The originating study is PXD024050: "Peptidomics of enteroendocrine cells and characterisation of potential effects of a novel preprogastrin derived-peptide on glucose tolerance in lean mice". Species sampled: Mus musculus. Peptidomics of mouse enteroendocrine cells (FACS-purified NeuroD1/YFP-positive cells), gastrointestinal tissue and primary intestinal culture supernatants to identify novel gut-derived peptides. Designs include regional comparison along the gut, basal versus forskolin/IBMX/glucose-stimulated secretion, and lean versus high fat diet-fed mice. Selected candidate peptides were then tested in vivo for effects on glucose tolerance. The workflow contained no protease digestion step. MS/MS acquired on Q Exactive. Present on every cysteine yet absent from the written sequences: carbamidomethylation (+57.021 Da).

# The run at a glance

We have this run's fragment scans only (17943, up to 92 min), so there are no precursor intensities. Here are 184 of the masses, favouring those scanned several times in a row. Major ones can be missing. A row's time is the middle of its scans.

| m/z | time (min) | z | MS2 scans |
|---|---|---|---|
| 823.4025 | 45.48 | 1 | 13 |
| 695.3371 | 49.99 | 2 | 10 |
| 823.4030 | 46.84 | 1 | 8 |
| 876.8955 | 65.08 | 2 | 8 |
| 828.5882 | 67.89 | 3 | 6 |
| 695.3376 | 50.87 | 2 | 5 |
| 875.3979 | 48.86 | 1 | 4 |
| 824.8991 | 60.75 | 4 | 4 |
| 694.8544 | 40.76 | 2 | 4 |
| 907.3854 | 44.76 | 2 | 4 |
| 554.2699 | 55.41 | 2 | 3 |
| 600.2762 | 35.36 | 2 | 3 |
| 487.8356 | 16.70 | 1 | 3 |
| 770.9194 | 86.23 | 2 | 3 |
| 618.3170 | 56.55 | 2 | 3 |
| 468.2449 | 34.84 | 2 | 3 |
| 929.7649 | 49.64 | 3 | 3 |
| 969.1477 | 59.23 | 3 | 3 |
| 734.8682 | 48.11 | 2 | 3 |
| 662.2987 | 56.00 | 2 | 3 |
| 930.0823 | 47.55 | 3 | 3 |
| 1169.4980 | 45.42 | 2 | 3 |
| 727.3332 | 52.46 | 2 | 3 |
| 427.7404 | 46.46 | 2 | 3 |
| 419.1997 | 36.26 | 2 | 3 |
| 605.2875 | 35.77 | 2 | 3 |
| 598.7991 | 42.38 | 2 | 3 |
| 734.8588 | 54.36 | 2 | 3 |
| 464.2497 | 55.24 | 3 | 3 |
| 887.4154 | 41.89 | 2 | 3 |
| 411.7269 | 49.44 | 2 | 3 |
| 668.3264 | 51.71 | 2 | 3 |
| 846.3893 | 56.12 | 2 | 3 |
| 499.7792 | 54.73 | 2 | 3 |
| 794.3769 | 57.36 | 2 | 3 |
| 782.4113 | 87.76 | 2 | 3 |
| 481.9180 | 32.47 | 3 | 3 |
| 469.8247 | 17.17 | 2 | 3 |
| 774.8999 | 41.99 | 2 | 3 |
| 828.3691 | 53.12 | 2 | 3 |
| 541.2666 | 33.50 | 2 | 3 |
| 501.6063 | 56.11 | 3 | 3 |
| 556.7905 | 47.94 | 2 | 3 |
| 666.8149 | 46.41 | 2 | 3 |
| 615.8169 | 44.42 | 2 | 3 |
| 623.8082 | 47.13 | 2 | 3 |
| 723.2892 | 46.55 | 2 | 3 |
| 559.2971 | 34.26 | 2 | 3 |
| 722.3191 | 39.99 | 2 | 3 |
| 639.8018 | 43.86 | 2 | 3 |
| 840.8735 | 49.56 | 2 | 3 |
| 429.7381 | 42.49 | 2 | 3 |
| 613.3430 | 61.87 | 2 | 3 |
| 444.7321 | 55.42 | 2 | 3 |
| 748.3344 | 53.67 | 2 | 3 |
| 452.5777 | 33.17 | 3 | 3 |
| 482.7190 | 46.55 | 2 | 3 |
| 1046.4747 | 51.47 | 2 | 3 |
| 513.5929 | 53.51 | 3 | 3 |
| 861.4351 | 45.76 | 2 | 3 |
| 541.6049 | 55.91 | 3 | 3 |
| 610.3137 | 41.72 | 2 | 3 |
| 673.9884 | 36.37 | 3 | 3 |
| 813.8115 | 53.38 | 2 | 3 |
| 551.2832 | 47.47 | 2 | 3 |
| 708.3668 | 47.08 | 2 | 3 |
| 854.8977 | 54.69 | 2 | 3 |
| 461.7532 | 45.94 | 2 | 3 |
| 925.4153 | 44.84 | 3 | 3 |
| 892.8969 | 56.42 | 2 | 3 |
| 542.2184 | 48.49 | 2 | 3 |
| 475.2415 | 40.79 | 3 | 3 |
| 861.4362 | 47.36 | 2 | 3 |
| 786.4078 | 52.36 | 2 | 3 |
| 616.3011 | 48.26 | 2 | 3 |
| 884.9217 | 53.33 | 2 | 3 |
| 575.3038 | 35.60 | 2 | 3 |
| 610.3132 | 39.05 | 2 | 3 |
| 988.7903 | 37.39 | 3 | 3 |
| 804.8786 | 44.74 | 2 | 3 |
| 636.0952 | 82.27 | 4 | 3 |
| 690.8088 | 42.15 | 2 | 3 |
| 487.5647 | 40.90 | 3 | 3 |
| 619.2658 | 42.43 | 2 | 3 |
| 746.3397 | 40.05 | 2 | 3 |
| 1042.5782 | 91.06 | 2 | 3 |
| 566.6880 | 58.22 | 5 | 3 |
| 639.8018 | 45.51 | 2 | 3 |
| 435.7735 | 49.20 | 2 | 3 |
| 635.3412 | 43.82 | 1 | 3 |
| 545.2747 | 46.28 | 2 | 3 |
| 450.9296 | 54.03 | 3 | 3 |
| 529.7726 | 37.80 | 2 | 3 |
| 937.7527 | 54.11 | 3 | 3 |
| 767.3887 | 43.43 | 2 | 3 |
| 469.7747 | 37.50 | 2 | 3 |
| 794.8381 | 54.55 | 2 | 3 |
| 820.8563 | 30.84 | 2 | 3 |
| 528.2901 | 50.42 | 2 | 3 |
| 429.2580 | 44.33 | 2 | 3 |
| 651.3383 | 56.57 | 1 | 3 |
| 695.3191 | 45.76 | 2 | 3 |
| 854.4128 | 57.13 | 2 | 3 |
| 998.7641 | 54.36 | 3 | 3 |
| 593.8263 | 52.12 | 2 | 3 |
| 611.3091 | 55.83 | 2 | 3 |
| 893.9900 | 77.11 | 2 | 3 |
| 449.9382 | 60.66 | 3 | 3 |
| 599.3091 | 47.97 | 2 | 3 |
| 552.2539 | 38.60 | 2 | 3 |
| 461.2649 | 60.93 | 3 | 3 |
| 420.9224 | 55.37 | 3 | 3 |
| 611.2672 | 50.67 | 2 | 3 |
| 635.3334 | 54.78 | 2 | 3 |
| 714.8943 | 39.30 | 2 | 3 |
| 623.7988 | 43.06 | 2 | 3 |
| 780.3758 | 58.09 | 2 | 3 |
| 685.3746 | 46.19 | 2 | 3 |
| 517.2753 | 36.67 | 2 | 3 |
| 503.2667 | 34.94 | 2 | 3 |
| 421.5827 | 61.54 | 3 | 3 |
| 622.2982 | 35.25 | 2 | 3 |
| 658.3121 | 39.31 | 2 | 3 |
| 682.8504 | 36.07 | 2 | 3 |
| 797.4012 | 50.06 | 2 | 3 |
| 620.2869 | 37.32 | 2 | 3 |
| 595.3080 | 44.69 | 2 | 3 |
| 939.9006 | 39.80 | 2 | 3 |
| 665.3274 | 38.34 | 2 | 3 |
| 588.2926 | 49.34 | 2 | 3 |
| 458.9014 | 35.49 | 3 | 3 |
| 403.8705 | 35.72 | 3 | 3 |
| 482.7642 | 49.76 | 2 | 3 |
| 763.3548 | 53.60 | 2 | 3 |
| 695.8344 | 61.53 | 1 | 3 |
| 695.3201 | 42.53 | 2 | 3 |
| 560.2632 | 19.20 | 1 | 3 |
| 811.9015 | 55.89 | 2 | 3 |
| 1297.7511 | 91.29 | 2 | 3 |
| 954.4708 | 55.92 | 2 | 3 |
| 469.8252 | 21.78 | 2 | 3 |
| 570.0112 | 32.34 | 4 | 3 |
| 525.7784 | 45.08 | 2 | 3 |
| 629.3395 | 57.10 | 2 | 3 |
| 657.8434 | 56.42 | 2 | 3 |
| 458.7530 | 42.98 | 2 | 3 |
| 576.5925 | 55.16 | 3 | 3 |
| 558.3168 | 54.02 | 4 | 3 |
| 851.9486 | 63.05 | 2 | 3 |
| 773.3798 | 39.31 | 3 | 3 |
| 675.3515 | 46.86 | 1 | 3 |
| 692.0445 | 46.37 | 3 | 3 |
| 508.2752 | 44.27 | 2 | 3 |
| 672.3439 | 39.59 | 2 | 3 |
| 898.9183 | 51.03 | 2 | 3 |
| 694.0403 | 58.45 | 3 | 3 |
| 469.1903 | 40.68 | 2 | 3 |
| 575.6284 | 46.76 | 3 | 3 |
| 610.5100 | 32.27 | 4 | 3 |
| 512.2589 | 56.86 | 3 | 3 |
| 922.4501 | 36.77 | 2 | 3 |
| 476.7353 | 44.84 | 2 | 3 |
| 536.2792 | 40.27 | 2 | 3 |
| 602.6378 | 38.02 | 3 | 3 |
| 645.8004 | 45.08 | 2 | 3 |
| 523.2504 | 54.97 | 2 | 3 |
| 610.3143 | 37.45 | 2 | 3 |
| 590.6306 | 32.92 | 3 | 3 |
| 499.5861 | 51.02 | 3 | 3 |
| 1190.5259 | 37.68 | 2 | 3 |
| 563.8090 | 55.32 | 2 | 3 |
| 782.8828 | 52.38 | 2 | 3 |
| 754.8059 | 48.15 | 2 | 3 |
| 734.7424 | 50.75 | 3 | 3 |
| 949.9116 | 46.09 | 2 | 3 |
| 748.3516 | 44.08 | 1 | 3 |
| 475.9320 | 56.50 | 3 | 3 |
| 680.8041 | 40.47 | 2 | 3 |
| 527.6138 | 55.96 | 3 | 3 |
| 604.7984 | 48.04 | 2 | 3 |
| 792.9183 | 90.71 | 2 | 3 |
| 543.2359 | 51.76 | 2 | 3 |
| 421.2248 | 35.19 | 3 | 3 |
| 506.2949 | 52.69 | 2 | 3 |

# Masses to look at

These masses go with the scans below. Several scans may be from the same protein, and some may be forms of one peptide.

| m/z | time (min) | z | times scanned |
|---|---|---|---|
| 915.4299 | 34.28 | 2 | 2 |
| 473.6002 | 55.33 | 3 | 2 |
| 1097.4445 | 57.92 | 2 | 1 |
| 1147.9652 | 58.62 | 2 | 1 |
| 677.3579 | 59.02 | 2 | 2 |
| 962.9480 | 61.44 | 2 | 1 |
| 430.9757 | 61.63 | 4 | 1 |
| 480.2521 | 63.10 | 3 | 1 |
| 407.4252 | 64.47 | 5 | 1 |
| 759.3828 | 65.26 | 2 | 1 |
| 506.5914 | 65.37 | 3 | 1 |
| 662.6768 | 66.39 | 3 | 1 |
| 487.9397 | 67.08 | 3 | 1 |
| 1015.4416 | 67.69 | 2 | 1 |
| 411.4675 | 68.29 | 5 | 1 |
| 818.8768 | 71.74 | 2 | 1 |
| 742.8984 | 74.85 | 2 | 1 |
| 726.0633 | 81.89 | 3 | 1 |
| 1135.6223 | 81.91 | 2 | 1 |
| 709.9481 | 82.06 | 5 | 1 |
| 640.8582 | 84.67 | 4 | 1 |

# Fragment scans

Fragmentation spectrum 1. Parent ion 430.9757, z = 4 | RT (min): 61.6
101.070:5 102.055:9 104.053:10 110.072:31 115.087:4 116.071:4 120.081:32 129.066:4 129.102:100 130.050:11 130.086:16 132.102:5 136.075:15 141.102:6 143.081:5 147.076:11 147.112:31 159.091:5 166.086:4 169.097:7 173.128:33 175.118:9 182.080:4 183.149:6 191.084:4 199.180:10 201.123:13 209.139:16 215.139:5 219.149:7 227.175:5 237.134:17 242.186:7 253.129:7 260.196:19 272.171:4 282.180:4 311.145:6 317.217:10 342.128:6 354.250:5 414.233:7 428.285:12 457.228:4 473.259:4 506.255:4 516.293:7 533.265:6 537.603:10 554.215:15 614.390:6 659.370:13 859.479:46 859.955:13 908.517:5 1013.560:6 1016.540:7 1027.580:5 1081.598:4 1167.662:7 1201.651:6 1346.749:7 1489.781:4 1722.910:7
Rank 1: HVSDDMKTHKNPALK
Chance of being right: 0.90
Marked peaks: 104.053: Imm-M; 110.072: Imm-H; 129.102: y1-H2O; 130.086: y1-NH3; 147.112: y1; 209.139: a2; 237.134: b2; 242.186: y2-H2O; 260.196: y2; 282.180: internal PAL; 428.285: y4; 554.215: b5; 1167.662: y10

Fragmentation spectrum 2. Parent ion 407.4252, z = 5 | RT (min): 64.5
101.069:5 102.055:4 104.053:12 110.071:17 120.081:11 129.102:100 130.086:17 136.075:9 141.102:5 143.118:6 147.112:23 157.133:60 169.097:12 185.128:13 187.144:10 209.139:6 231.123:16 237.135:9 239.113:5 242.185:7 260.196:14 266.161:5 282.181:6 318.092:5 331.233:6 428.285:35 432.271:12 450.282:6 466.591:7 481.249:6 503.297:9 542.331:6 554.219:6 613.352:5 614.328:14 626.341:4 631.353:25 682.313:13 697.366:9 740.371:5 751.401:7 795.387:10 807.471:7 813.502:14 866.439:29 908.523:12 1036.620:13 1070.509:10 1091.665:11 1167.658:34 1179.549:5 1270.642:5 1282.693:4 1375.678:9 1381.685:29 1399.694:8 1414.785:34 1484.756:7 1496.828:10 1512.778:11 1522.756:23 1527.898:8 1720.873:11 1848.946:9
Against scan 1, this peptide measures about 312.22 Da heavier. Shared peaks include that scan's y1, y2, y4 and y10. Shifted by that mass: that scan's b5 to 866.439 (b8 here).
Rank 1: ALKHVSDDMKTHKNPALK
Chance of being right: 0.99
Marked peaks: 104.053: Imm-M; 110.071: Imm-H; 129.102: y1-H2O; 130.086: y1-NH3; 141.102: internal PA-CO; 147.112: y1; 157.133: a2; 169.097: internal PA; 185.128: b2; 209.139: internal HV-CO; 237.135: internal HV; 239.113: internal TH; 242.185: y2-H2O; 260.196: y2; 266.161: internal KH; 282.181: internal PAL; 318.092: internal SDD; 331.233: y3; 428.285: y4; 432.271: b4-H2O; 450.282: b4; 481.249: internal THKN; 542.331: y5; 751.401: b7; 807.471: y7; 866.439: b8; 908.523: y8; 1036.620: y9; 1167.658: y10; 1282.693: y11; 1484.756: y13; 1720.873: y15; 1848.946: y16

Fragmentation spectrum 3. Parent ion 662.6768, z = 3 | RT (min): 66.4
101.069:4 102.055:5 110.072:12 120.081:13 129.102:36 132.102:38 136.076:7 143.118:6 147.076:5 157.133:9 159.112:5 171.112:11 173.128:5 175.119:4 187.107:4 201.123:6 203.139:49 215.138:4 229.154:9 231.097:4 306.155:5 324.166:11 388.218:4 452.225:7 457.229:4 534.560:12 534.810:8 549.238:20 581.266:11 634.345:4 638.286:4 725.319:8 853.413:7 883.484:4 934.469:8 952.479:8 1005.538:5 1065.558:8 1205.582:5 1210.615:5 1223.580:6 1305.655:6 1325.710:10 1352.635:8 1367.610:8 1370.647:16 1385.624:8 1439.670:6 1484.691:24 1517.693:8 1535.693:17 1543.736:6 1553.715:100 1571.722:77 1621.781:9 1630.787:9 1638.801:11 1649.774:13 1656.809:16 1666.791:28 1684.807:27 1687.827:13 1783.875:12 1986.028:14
Rank 1: SVHQEGSKVSTTENSLVAL
Chance of being right: 0.99
Marked peaks: 101.069: Imm-Q; 102.055: Imm-E; 110.072: Imm-H; 132.102: y1; 143.118: internal VA-CO; 159.112: a2; 171.112: internal VA; 173.128: internal SL-CO; 187.107: b2; 201.123: internal SL; 203.139: y2; 231.097: internal TE; 306.155: b3-H2O; 324.166: b3; 452.225: b4; 581.266: b5; 638.286: b6; 725.319: b7; 853.413: b8; 934.469: b9-H2O; 952.479: b9; 1352.635: b13-H2O; 1370.647: b13; 1484.691: b14; 1543.736: a15; 1553.715: b15-H2O; 1571.722: b15; 1656.809: a16; 1666.791: b16-H2O; 1684.807: b16; 1783.875: b17

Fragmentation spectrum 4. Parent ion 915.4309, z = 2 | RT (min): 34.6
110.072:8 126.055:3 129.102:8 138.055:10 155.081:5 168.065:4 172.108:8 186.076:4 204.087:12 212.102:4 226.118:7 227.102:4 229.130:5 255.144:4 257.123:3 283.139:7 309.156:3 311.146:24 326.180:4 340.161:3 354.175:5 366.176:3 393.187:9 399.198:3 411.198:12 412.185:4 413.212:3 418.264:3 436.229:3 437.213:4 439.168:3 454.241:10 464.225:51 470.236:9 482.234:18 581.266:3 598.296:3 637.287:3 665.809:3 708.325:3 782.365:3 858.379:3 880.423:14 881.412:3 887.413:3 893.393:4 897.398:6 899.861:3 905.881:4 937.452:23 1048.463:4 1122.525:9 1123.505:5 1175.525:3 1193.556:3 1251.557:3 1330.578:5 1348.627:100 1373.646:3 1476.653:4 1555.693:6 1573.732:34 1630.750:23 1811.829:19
Rank 1: AGAGPGAPEGQGPGGAQGGSIH
Chance of being right: 0.99
Marked peaks: 110.072: Imm-H; 155.081: internal GP; 172.108: a3; 212.102: internal GPG; 226.118: internal AGP; 227.102: internal PE; 229.130: a4; 257.123: b4; 283.139: internal QGP; 326.180: a5; 340.161: internal GQGP; 354.175: b5; 393.187: b6-H2O; 411.198: b6; 412.185: internal PEGQ; 413.212: y4; 454.241: a7; 464.225: b7-H2O; 470.236: y5; 482.234: b7; 581.266: y6-NH3; 598.296: y6; 665.809: y15-H2O^2; 708.325: b9; 880.423: y10; 937.452: y11; 1048.463: y12-NH3; 1122.525: y13; 1251.557: y14; 1348.627: y15; 1573.732: y18; 1630.750: y19

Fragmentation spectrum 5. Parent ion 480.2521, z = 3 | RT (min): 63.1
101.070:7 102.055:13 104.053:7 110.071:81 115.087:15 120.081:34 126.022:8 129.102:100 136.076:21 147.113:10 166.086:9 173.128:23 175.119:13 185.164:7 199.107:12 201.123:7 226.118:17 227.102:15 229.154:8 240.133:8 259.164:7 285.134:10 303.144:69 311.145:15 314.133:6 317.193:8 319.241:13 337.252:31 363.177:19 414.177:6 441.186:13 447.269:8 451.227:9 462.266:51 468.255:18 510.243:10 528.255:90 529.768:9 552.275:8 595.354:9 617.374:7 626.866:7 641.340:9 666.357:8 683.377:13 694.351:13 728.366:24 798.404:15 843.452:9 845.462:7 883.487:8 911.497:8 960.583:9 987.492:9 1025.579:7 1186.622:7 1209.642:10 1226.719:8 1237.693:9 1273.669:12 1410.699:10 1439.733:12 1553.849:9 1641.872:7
Rank 1: KKNNPESLPQHF
Chance of being right: 0.99
Marked peaks: 101.070: Imm-Q; 102.055: Imm-E; 110.071: Imm-H; 120.081: Imm-F; 129.102: b2^2; 166.086: y1; 173.128: internal SL-CO; 199.107: internal PE-CO; 201.123: internal SL; 226.118: internal PQ; 227.102: internal PE; 285.134: y2-H2O; 303.144: y2; 314.133: internal PES; 363.177: internal PQH; 414.177: y3-NH3; 468.255: b4-NH3; 510.243: y4-H2O; 528.255: y4; 641.340: y5; 694.351: b6-NH3; 728.366: y6; 798.404: b7; 911.497: b8; 1273.669: b11

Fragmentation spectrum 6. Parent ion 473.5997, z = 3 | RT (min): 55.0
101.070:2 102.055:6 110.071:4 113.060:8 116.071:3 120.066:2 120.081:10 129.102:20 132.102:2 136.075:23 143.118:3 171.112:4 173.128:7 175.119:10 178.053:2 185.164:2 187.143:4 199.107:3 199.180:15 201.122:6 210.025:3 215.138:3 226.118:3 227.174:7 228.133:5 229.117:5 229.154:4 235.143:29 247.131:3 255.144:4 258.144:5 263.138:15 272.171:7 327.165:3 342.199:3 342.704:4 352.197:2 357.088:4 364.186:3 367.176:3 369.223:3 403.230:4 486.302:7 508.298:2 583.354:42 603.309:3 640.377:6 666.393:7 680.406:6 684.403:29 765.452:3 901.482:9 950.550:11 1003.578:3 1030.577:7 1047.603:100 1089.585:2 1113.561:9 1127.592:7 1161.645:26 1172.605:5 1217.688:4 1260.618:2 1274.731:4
Rank 1: SGLNPGGRPITPPR
Chance of being right: 0.99
Marked peaks: 143.118: internal GL-CO; 171.112: internal GL; 175.119: y1; 187.143: internal IT-CO; 199.107: internal TP; 215.138: internal IT; 228.133: internal LN; 255.144: y2-NH3; 258.144: b3; 272.171: y2; 352.197: y3-NH3; 369.223: y3; 583.354: y5; 680.406: y6; 950.550: y9; 1030.577: y10-NH3; 1047.603: y10; 1161.645: y11; 1274.731: y12

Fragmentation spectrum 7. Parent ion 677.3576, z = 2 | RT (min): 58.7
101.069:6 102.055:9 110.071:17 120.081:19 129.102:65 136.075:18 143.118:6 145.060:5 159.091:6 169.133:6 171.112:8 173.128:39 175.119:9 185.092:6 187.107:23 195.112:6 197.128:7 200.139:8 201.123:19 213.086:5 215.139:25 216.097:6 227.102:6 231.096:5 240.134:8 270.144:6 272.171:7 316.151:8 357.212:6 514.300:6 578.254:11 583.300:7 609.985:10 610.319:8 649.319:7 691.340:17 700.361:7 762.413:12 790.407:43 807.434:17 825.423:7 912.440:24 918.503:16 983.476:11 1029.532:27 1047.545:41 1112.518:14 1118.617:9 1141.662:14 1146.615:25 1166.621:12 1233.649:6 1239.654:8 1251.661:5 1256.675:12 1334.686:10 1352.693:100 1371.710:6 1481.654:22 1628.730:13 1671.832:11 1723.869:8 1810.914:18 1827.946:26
Rank 1: KLEAPDADELPR
Chance of being right: 0.90
Marked peaks: 102.055: Imm-E; 175.119: y1; 272.171: y2; 514.300: y4; 700.361: y6; 912.440: y8; 983.476: y9; 1112.518: y10

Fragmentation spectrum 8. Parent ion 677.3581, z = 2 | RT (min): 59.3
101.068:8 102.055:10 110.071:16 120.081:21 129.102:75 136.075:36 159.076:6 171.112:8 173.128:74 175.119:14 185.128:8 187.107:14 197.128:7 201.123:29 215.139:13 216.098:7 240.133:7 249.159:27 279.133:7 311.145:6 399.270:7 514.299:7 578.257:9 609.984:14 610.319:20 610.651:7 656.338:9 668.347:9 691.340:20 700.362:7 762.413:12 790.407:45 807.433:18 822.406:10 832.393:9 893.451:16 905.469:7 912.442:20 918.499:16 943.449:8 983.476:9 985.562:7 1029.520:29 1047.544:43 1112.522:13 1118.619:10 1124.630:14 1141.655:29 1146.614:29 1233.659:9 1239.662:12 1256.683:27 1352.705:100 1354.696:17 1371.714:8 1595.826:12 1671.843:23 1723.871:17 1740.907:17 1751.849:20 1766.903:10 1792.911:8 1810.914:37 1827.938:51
The same precursor as scan 7. Shared peaks include that scan's y1, y4, y6, y8, y9 and y10.
Rank 1: KLEAPDADELPR
Chance of being right: 0.90
Marked peaks: 102.055: Imm-E; 175.119: y1; 514.299: y4; 668.347: precursor-H2O^2; 700.362: y6; 822.406: b8-H2O; 912.442: y8; 983.476: y9; 1112.522: y10

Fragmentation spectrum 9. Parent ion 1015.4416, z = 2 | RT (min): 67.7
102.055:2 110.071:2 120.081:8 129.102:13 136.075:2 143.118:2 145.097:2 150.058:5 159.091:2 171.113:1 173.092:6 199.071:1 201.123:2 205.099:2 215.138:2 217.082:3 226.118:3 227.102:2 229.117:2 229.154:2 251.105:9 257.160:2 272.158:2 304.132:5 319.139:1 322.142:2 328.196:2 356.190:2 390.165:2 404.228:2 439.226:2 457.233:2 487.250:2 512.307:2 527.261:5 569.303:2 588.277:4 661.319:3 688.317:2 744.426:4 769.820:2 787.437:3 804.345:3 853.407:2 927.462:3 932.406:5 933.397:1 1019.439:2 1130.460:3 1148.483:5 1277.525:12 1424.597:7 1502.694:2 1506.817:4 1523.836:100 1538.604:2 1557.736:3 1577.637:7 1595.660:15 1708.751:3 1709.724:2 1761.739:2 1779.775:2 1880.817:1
Rank 1: KGWSESEQSEEFGGGIATM
Chance of being right: 0.99
Marked peaks: 102.055: Imm-E; 120.081: Imm-F; 150.058: y1; 159.091: Imm-W; 251.105: y2; 304.132: y3-H2O; 319.139: internal FGGG; 322.142: y3; 588.277: b5; 769.820: b14^2; 804.345: b7; 932.406: b8; 1019.439: b9; 1148.483: b10; 1277.525: b11; 1424.597: b12; 1577.637: b15-H2O; 1595.660: b15; 1708.751: b16; 1779.775: b17; 1880.817: b18

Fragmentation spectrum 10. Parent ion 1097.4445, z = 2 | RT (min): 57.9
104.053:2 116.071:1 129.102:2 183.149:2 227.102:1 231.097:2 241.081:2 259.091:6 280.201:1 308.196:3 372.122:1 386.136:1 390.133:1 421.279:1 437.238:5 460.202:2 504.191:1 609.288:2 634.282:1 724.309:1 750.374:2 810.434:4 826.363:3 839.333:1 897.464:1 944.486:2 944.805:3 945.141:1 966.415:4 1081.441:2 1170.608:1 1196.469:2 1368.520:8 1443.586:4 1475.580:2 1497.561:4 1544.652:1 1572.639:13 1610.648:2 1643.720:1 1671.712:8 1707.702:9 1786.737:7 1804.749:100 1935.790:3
Rank 1: EEMPPLEGDDDTSRMEEVD
Chance of being right: 0.99
Marked peaks: 104.053: Imm-M; 231.097: a2; 241.081: b2-H2O; 259.091: b2; 308.196: internal PPL; 372.122: b3-H2O; 390.133: b3; 437.238: internal PPLE; 609.288: internal PPLEGD; 826.363: b7; 966.415: y8; 1081.441: y9; 1196.469: y10; 1368.520: y12; 1497.561: y13; 1544.652: a14; 1572.639: b14; 1610.648: y14; 1707.702: y15; 1786.737: y16-H2O; 1804.749: y16; 1935.790: y17

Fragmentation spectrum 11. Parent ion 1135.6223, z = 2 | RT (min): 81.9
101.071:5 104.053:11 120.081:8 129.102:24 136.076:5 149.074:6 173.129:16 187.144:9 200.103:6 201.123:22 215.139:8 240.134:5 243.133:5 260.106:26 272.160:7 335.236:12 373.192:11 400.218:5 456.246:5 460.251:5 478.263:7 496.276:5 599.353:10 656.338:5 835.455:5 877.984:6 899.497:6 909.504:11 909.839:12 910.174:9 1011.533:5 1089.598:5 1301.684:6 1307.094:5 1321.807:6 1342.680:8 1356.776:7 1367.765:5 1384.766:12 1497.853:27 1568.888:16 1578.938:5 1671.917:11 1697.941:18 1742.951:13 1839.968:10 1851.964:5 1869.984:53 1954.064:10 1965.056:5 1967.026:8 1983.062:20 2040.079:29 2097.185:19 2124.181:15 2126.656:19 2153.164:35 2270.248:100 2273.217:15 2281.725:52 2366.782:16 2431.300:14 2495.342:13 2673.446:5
Rank 1: SIAQKAGTIVRCVIAEGDLGIV
Chance of being right: 0.90
Marked peaks: 101.071: Imm-Q; 173.129: a2; 201.123: b2; 272.160: b3; 373.192: internal CVI; 400.218: b4; 599.353: b6; 877.984: b17^2; 1011.533: b20-H2O^2; 1301.684: y12; 1356.776: a13; 1367.765: b13-NH3; 1384.766: b13; 1497.853: b14; 1568.888: b15; 1671.917: y16; 1697.941: b16; 1742.951: y17; 1851.964: b18-H2O; 1869.984: b18; 1965.056: b19-H2O; 1983.062: b19; 2040.079: b20; 2153.164: b21; 2270.248: precursor

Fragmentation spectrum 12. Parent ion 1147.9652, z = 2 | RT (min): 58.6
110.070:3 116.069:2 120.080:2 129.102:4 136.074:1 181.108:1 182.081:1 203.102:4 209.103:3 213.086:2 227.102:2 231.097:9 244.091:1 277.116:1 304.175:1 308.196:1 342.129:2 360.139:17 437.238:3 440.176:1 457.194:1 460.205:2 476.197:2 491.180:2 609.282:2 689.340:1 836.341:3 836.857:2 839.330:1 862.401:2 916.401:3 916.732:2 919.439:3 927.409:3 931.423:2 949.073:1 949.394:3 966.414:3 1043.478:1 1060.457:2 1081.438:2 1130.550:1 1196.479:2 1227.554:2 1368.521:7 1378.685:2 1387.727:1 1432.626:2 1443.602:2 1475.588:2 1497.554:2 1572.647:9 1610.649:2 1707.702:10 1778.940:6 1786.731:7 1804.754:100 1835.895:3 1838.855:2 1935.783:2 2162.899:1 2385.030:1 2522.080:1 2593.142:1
Against scan 10, the neutral mass is about 101.04 Da heavier. Shared peaks include scan 10's y8, y9, y10, y12, y13, y14, y15 and y17. Shifted by that mass: that scan's b2 to 360.139 (b3 here), b3 to 491.180 (b4 here), b7 to 927.409 (b8 here).
Rank 1: TEEMPPLEGDDDTSRMEEVD
Chance of being right: 0.99
Marked peaks: 203.102: a2; 213.086: b2-H2O; 231.097: b2; 308.196: internal PPL; 342.129: b3-H2O; 360.139: b3; 437.238: internal PPLE; 491.180: b4; 609.282: internal PPLEGD; 927.409: b8; 949.394: y8-NH3; 966.414: y8; 1081.438: y9; 1196.479: y10; 1368.521: y12; 1497.554: y13; 1610.649: y14; 1707.702: y15; 1786.731: b16-H2O; 1804.754: b16; 1935.783: y17

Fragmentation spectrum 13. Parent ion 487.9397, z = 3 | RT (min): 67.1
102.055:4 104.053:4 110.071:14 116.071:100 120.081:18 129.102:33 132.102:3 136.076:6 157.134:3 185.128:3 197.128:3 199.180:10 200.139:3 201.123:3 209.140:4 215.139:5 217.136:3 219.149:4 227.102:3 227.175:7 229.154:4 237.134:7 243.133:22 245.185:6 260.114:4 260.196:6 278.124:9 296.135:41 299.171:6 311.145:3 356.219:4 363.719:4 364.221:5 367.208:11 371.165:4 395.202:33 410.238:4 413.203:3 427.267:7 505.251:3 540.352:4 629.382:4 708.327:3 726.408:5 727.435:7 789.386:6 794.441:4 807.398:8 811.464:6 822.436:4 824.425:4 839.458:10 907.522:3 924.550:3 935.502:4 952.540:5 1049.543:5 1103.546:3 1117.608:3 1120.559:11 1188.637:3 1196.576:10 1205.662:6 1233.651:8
Rank 1: ASHVPESVKNALIP
Chance of being right: 0.99
Marked peaks: 102.055: Imm-E; 110.071: Imm-H; 116.071: y1; 157.134: internal AL-CO; 185.128: internal AL; 197.128: internal VP; 199.180: internal LI-CO; 209.140: internal HV-CO; 227.102: internal PE; 227.175: internal LI; 229.154: y2; 237.134: internal HV; 278.124: b3-H2O; 296.135: b3; 299.171: internal NAL; 367.208: a4; 395.202: b4; 413.203: internal VPES; 427.267: internal KNAL; 708.327: b7; 789.386: b8-H2O; 807.398: b8; 935.502: b9; 952.540: y9-H2O; 1049.543: b10; 1103.546: b11-NH3; 1120.559: b11; 1205.662: a12; 1233.651: b12

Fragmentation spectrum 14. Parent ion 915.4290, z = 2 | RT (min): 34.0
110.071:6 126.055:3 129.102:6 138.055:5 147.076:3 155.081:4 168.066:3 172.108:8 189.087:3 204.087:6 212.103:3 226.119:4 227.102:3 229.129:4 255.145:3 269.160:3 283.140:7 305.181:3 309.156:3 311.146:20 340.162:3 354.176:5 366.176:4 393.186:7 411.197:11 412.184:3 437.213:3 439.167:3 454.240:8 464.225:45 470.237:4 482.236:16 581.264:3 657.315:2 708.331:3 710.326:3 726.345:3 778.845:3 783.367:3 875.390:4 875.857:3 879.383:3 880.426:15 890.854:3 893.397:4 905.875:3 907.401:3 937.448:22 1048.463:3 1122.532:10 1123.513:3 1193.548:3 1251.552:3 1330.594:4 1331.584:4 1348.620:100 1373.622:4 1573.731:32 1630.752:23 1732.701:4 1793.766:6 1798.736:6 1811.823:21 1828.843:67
The same precursor as scan 4. Recurring here: that scan's y5, y10, y11, y13, y14, y15, y18 and y19.
Rank 1: AGAGPGAPEGQGPGGAQGGSIH
Chance of being right: 0.99
Marked peaks: 110.071: Imm-H; 155.081: internal GP; 172.108: a3; 212.103: internal GPG; 226.119: internal AGP; 227.102: internal PE; 269.160: y2; 283.140: internal QGP; 340.162: internal GQGP; 354.176: b5; 393.186: b6-H2O; 411.197: b6; 412.184: internal PEGQ; 454.240: a7; 464.225: b7-H2O; 470.237: y5; 482.236: b7; 581.264: y6-NH3; 708.331: b9; 710.326: y16^2; 726.345: y8; 778.845: y18-NH3^2; 783.367: y9; 875.390: b11-H2O; 880.426: y10; 893.397: b11; 937.448: y11; 1122.532: y13; 1251.552: y14; 1330.594: y15-H2O; 1331.584: y15-NH3; 1348.620: y15; 1573.731: y18; 1630.752: y19

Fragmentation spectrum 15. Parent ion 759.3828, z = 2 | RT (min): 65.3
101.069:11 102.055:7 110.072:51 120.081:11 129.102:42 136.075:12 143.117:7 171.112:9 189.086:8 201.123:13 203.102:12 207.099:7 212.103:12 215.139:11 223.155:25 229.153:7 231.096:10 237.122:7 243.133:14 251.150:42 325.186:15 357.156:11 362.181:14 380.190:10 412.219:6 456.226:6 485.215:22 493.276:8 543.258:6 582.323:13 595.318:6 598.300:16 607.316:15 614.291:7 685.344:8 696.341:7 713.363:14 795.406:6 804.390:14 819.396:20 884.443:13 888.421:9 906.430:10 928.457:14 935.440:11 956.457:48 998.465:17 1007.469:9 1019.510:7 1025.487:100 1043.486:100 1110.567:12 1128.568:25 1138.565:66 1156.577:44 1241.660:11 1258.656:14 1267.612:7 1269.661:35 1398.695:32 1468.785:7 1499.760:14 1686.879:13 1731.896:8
Rank 1: HLEINPDHSIIET
Chance of being right: 0.99
Marked peaks: 102.055: y1-H2O; 110.072: Imm-H; 201.123: internal SI; 212.103: internal NP; 215.139: internal LE-CO; 223.155: a2; 231.096: y2-H2O; 243.133: internal LE; 251.150: b2; 325.186: internal INP; 362.181: b3-H2O; 380.190: b3; 456.226: y8^2; 493.276: b4; 607.316: b5; 819.396: b7; 928.457: a8; 956.457: b8; 1007.469: y9-H2O; 1025.487: y9; 1043.486: b9; 1128.568: a10; 1138.565: y10; 1156.577: b10; 1241.660: a11; 1267.612: y11; 1269.661: b11; 1398.695: b12

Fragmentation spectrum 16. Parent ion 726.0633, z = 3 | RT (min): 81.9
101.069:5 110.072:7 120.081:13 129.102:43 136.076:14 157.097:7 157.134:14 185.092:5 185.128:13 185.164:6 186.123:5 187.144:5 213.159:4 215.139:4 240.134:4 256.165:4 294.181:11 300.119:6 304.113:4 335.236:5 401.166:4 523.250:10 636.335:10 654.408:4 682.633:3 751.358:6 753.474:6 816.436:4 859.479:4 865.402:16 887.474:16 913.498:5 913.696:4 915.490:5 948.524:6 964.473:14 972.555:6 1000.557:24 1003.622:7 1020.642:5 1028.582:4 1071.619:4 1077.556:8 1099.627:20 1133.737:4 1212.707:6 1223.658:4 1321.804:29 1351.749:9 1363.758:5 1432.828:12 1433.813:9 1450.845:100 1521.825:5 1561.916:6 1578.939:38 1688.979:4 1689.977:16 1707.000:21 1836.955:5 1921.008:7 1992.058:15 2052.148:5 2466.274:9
Rank 1: ALAFAERGALVIVNDLGGDFK
Chance of being right: 0.99
Marked peaks: 120.081: Imm-F; 129.102: y1-H2O; 157.134: a2; 185.128: b2; 256.165: b3; 294.181: y2; 523.250: y5; 636.335: y6; 751.358: y7; 816.436: b8; 859.479: a9; 865.402: y8; 887.474: b9; 964.473: y9; 1000.557: b10; 1077.556: y10; 1099.627: b11; 1212.707: b12; 1921.008: y18; 1992.058: y19

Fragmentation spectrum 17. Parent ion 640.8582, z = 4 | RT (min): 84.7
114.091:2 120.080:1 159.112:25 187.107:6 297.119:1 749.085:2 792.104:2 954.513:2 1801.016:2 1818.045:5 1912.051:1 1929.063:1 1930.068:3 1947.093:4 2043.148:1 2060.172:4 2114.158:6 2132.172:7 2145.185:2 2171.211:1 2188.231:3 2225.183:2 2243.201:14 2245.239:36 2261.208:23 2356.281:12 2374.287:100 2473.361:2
Rank 1: SVEGQLEFRALLFVPRRAPFDL
Chance of being right: 0.90
Marked peaks: 114.091: y1-H2O; 120.080: Imm-F; 159.112: a2; 187.107: b2; 749.085: y19^3; 792.104: y20^3; 954.513: y8-NH3; 1801.016: y15-NH3; 1818.045: y15; 1929.063: y16-H2O; 1930.068: y16-NH3; 1947.093: y16; 2043.148: y17-NH3; 2060.172: y17; 2171.211: y18-NH3; 2188.231: y18; 2245.239: y19; 2356.281: y20-H2O; 2374.287: y20; 2473.361: y21

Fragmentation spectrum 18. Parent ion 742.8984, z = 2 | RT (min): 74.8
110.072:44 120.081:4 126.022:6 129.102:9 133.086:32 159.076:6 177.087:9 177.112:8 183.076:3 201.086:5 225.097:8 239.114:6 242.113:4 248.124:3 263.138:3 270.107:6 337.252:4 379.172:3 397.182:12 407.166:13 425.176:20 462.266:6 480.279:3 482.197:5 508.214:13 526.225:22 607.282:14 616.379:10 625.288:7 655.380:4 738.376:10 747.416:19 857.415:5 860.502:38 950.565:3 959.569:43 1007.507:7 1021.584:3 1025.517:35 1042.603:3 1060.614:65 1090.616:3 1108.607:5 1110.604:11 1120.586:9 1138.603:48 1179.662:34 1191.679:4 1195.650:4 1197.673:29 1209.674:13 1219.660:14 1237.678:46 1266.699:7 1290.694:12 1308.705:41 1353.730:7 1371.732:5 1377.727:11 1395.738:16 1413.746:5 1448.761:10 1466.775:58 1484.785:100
Rank 1: (ac)-ASSHTVLMRLVASA
Chance of being right: 0.99
Marked peaks: 110.072: Imm-H; 159.076: y2-H2O; 177.087: y2; 183.076: b2-H2O; 201.086: b2; 225.097: internal SH; 239.114: internal HT; 248.124: y3; 270.107: b3-H2O; 397.182: a4; 407.166: b4-H2O; 425.176: b4; 508.214: b5-H2O; 526.225: b5; 607.282: b6-H2O; 616.379: y6; 625.288: b6; 738.376: b7; 747.416: y7; 860.502: y8; 959.569: y9; 1007.507: b9-H2O; 1025.517: b9; 1042.603: y10-H2O; 1060.614: y10; 1110.604: a10; 1120.586: b10-H2O; 1138.603: b10; 1179.662: y11-H2O; 1197.673: y11; 1209.674: a11; 1219.660: b11-H2O; 1237.678: b11; 1266.699: y12-H2O; 1290.694: b12-H2O; 1308.705: b12; 1353.730: y13-H2O; 1371.732: y13; 1377.727: b13-H2O; 1395.738: b13; 1484.785: precursor

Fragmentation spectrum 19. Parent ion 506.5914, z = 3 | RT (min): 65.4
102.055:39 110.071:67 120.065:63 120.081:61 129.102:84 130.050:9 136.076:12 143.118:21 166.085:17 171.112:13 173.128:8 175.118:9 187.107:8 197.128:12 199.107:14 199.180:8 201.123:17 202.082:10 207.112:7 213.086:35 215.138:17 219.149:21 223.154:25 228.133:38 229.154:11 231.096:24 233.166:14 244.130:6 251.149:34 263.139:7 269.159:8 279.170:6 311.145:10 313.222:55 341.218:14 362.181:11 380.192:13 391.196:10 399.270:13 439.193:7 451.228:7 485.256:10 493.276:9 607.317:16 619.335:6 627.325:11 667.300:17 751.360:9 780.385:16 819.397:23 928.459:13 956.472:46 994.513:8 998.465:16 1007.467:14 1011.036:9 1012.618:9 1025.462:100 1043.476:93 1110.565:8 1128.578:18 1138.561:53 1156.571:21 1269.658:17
The same neutral mass as scan 15, at another charge and at about the same time. Shared peaks include that scan's b3, b4, b5, b7, b9, b10, b11 and y10.
Rank 1: HLEINPDHSIIET
Chance of being right: 0.99
Marked peaks: 102.055: y1-H2O; 110.071: Imm-H; 120.065: y1; 173.128: internal SI-CO; 201.123: internal SI; 213.086: internal PD; 223.154: a2; 228.133: internal IN; 231.096: y2-H2O; 251.149: b2; 362.181: b3-H2O; 380.192: b3; 493.276: b4; 607.317: b5; 819.397: b7; 1007.467: y9-H2O; 1025.462: b9-H2O; 1043.476: b9; 1128.578: a10; 1138.561: y10; 1156.571: b10; 1269.658: b11

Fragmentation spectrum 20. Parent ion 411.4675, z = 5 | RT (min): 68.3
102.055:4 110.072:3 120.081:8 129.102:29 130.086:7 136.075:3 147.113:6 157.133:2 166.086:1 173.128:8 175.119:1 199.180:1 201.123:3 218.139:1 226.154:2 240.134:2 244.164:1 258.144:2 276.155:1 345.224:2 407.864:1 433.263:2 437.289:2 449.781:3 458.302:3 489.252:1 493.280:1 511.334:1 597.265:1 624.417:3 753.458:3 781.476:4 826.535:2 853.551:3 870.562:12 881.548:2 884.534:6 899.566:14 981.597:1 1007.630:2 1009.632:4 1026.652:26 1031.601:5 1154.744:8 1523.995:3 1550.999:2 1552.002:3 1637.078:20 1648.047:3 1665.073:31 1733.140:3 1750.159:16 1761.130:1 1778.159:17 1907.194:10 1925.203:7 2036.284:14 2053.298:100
Rank 1: GRVRTKTVKKAARVIIEK
Chance of being right: 0.90
Marked peaks: 102.055: Imm-E; 129.102: y1-H2O; 130.086: y1-NH3; 147.113: y1; 258.144: y2-H2O; 276.155: y2; 407.864: precursor-H2O^5; 449.781: b8^2; 781.476: b7-H2O; 899.566: y8; 1009.632: b9-NH3; 1026.652: b9; 1154.744: b10; 1523.995: a14; 1552.002: b14; 1637.078: a15; 1648.047: b15-NH3; 1665.073: b15; 1750.159: a16; 1761.130: b16-NH3; 1778.159: b16; 1907.194: b17; 2053.298: precursor

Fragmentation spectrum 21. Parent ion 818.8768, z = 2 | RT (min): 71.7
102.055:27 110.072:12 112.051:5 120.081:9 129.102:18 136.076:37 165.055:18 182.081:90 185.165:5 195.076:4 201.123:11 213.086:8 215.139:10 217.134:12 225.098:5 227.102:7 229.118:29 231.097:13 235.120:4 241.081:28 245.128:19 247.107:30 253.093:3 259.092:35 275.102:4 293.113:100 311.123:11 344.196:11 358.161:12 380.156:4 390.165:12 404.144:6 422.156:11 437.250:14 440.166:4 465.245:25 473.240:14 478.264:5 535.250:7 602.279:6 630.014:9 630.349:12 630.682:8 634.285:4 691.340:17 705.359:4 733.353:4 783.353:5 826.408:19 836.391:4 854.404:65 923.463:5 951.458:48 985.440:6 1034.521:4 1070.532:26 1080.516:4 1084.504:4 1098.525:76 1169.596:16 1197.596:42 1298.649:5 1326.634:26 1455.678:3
Rank 1: LVDHPEYPFVEEY
Chance of being right: 0.99
Marked peaks: 102.055: Imm-E; 110.072: Imm-H; 120.081: Imm-F; 136.076: Imm-Y; 182.081: y1; 185.165: a2; 201.123: internal VE-CO; 217.134: internal PF-CO; 225.098: internal DH-CO; 227.102: internal PE; 229.118: internal VE; 231.097: internal EE-CO; 235.120: internal HP; 241.081: internal EE-H2O; 245.128: internal PF; 253.093: internal DH; 259.092: internal EE; 293.113: y2-H2O; 311.123: y2; 344.196: internal PFV; 358.161: internal VEE; 390.165: internal PEY; 422.156: y3-H2O; 437.250: a4; 440.166: y3; 465.245: b4; 473.240: internal PFVE; 602.279: internal PFVEE; 634.285: internal PEYPF; 691.340: b6; 733.353: internal PEYPFV; 783.353: y6; 826.408: a7; 836.391: b7-H2O; 854.404: b7; 923.463: a8; 951.458: b8; 1070.532: a9; 1080.516: b9-H2O; 1098.525: b9; 1169.596: a10; 1197.596: b10; 1298.649: a11; 1326.634: b11; 1455.678: b12

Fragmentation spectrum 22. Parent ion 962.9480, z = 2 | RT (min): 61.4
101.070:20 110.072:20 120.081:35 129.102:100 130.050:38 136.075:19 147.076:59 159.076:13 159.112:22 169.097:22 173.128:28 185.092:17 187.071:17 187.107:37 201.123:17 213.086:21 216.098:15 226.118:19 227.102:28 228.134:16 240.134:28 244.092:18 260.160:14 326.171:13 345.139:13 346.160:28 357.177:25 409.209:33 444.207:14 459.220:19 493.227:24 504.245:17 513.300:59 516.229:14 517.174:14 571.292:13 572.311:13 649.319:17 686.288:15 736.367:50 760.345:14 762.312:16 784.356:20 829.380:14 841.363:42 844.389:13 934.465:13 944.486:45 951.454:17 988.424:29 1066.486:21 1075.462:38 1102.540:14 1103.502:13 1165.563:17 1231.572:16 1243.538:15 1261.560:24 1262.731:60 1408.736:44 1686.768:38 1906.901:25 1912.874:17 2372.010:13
Rank 1: VSAADSTQVDGGTPMVKDF
Chance of being right: 0.90
Marked peaks: 101.070: Imm-Q; 120.081: Imm-F; 159.112: a2; 169.097: b2-H2O; 187.107: b2; 240.134: b3-H2O; 409.209: y3; 444.207: b5; 736.367: y6; 760.345: b8; 951.454: y9; 1066.486: y10; 1165.563: y11

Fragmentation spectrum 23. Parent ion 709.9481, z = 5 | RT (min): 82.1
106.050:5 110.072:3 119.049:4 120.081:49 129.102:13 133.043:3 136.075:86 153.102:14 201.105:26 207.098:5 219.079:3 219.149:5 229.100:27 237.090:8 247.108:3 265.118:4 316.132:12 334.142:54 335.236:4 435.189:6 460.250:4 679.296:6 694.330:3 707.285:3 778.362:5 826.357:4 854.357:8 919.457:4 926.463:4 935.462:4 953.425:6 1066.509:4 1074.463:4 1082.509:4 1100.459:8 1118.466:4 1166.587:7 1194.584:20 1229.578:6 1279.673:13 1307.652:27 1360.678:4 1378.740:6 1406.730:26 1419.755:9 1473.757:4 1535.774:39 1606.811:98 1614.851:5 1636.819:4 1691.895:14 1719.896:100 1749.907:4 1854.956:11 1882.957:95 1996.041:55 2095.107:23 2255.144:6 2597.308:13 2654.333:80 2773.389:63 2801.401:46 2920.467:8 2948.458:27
Rank 1: unknown

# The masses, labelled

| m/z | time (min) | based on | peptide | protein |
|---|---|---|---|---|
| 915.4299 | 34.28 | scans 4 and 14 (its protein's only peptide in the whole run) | AGAGPGAPEGQGPGGAQGGSIH | Srxn1 (rests on one peptide) |
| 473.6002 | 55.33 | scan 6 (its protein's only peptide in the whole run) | SGLNPGGRPITPPR | Ppp1ca (rests on one peptide) |
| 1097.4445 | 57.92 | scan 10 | EEMPPLEGDDDTSRMEEVD | Hsp90aa1 |
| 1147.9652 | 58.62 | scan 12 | TEEMPPLEGDDDTSRMEEVD | Hsp90aa1 |
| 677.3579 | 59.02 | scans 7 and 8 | KLEAPDADELPR | Aco2 |
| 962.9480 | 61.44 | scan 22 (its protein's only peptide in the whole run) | VSAADSTQVDGGTPMVKDF | Epb41l1 (rests on one peptide) |
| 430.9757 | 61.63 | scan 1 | HVSDDMKTHKNPALK | Cap1 |
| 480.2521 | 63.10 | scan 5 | KKNNPESLPQHF | Lima1 |
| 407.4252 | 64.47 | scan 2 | ALKHVSDDMKTHKNPALK | Cap1 |
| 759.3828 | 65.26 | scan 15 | HLEINPDHSIIET | Hsp90aa1 |
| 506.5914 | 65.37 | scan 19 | HLEINPDHSIIET | Hsp90aa1 |
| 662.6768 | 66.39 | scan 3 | SVHQEGSKVSTTENSLVAL | Lima1 |
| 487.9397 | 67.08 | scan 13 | ASHVPESVKNALIP | Bpnt1 |
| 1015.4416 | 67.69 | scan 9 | KGWSESEQSEEFGGGIATM | Lima1 |
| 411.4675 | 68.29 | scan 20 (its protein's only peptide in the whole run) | GRVRTKTVKKAARVIIEK | Rps17 (rests on one peptide) |
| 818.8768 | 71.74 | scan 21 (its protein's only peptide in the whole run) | LVDHPEYPFVEEY | Akr1c13 (rests on one peptide) |
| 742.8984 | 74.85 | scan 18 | (ac)-ASSHTVLMRLVASA | Bpnt1 |
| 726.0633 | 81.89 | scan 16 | ALAFAERGALVIVNDLGGDFK | Hsd17b4 |
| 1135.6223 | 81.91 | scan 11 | SIAQKAGTIVRCVIAEGDLGIV | Bpnt1 |
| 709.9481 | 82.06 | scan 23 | unlabelled | - |
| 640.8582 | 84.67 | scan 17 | SVEGQLEFRALLFVPRRAPFDL | Hsp90aa1 |

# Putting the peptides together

- Scans 1 and 2: 2 peptides of Adenylyl cyclase-associated protein 1 (Cap1, P40124). These scans cover residues 269-286 of its 474 residues.
- Scans 3, 5 and 9: 3 peptides of LIM domain and actin-binding protein 1 (Lima1, Q9ERG0). These scans cover residues 53-64, 315-333 and 612-630 of its 753 residues.
- Scans 10, 12, 15, 17 and 19: 4 peptides of Heat shock protein HSP 90-alpha (Hsp90aa1, P07901). These scans cover residues 331-352, 634-646 and 714-733 of its 733 residues.
- Scans 11, 13 and 18: 3 peptides of 3'(2'),5'-bisphosphate nucleotidase 1 (Bpnt1, Q9Z0S1). These scans cover residues 2-15, 17-38 and 295-308 of its 308 residues.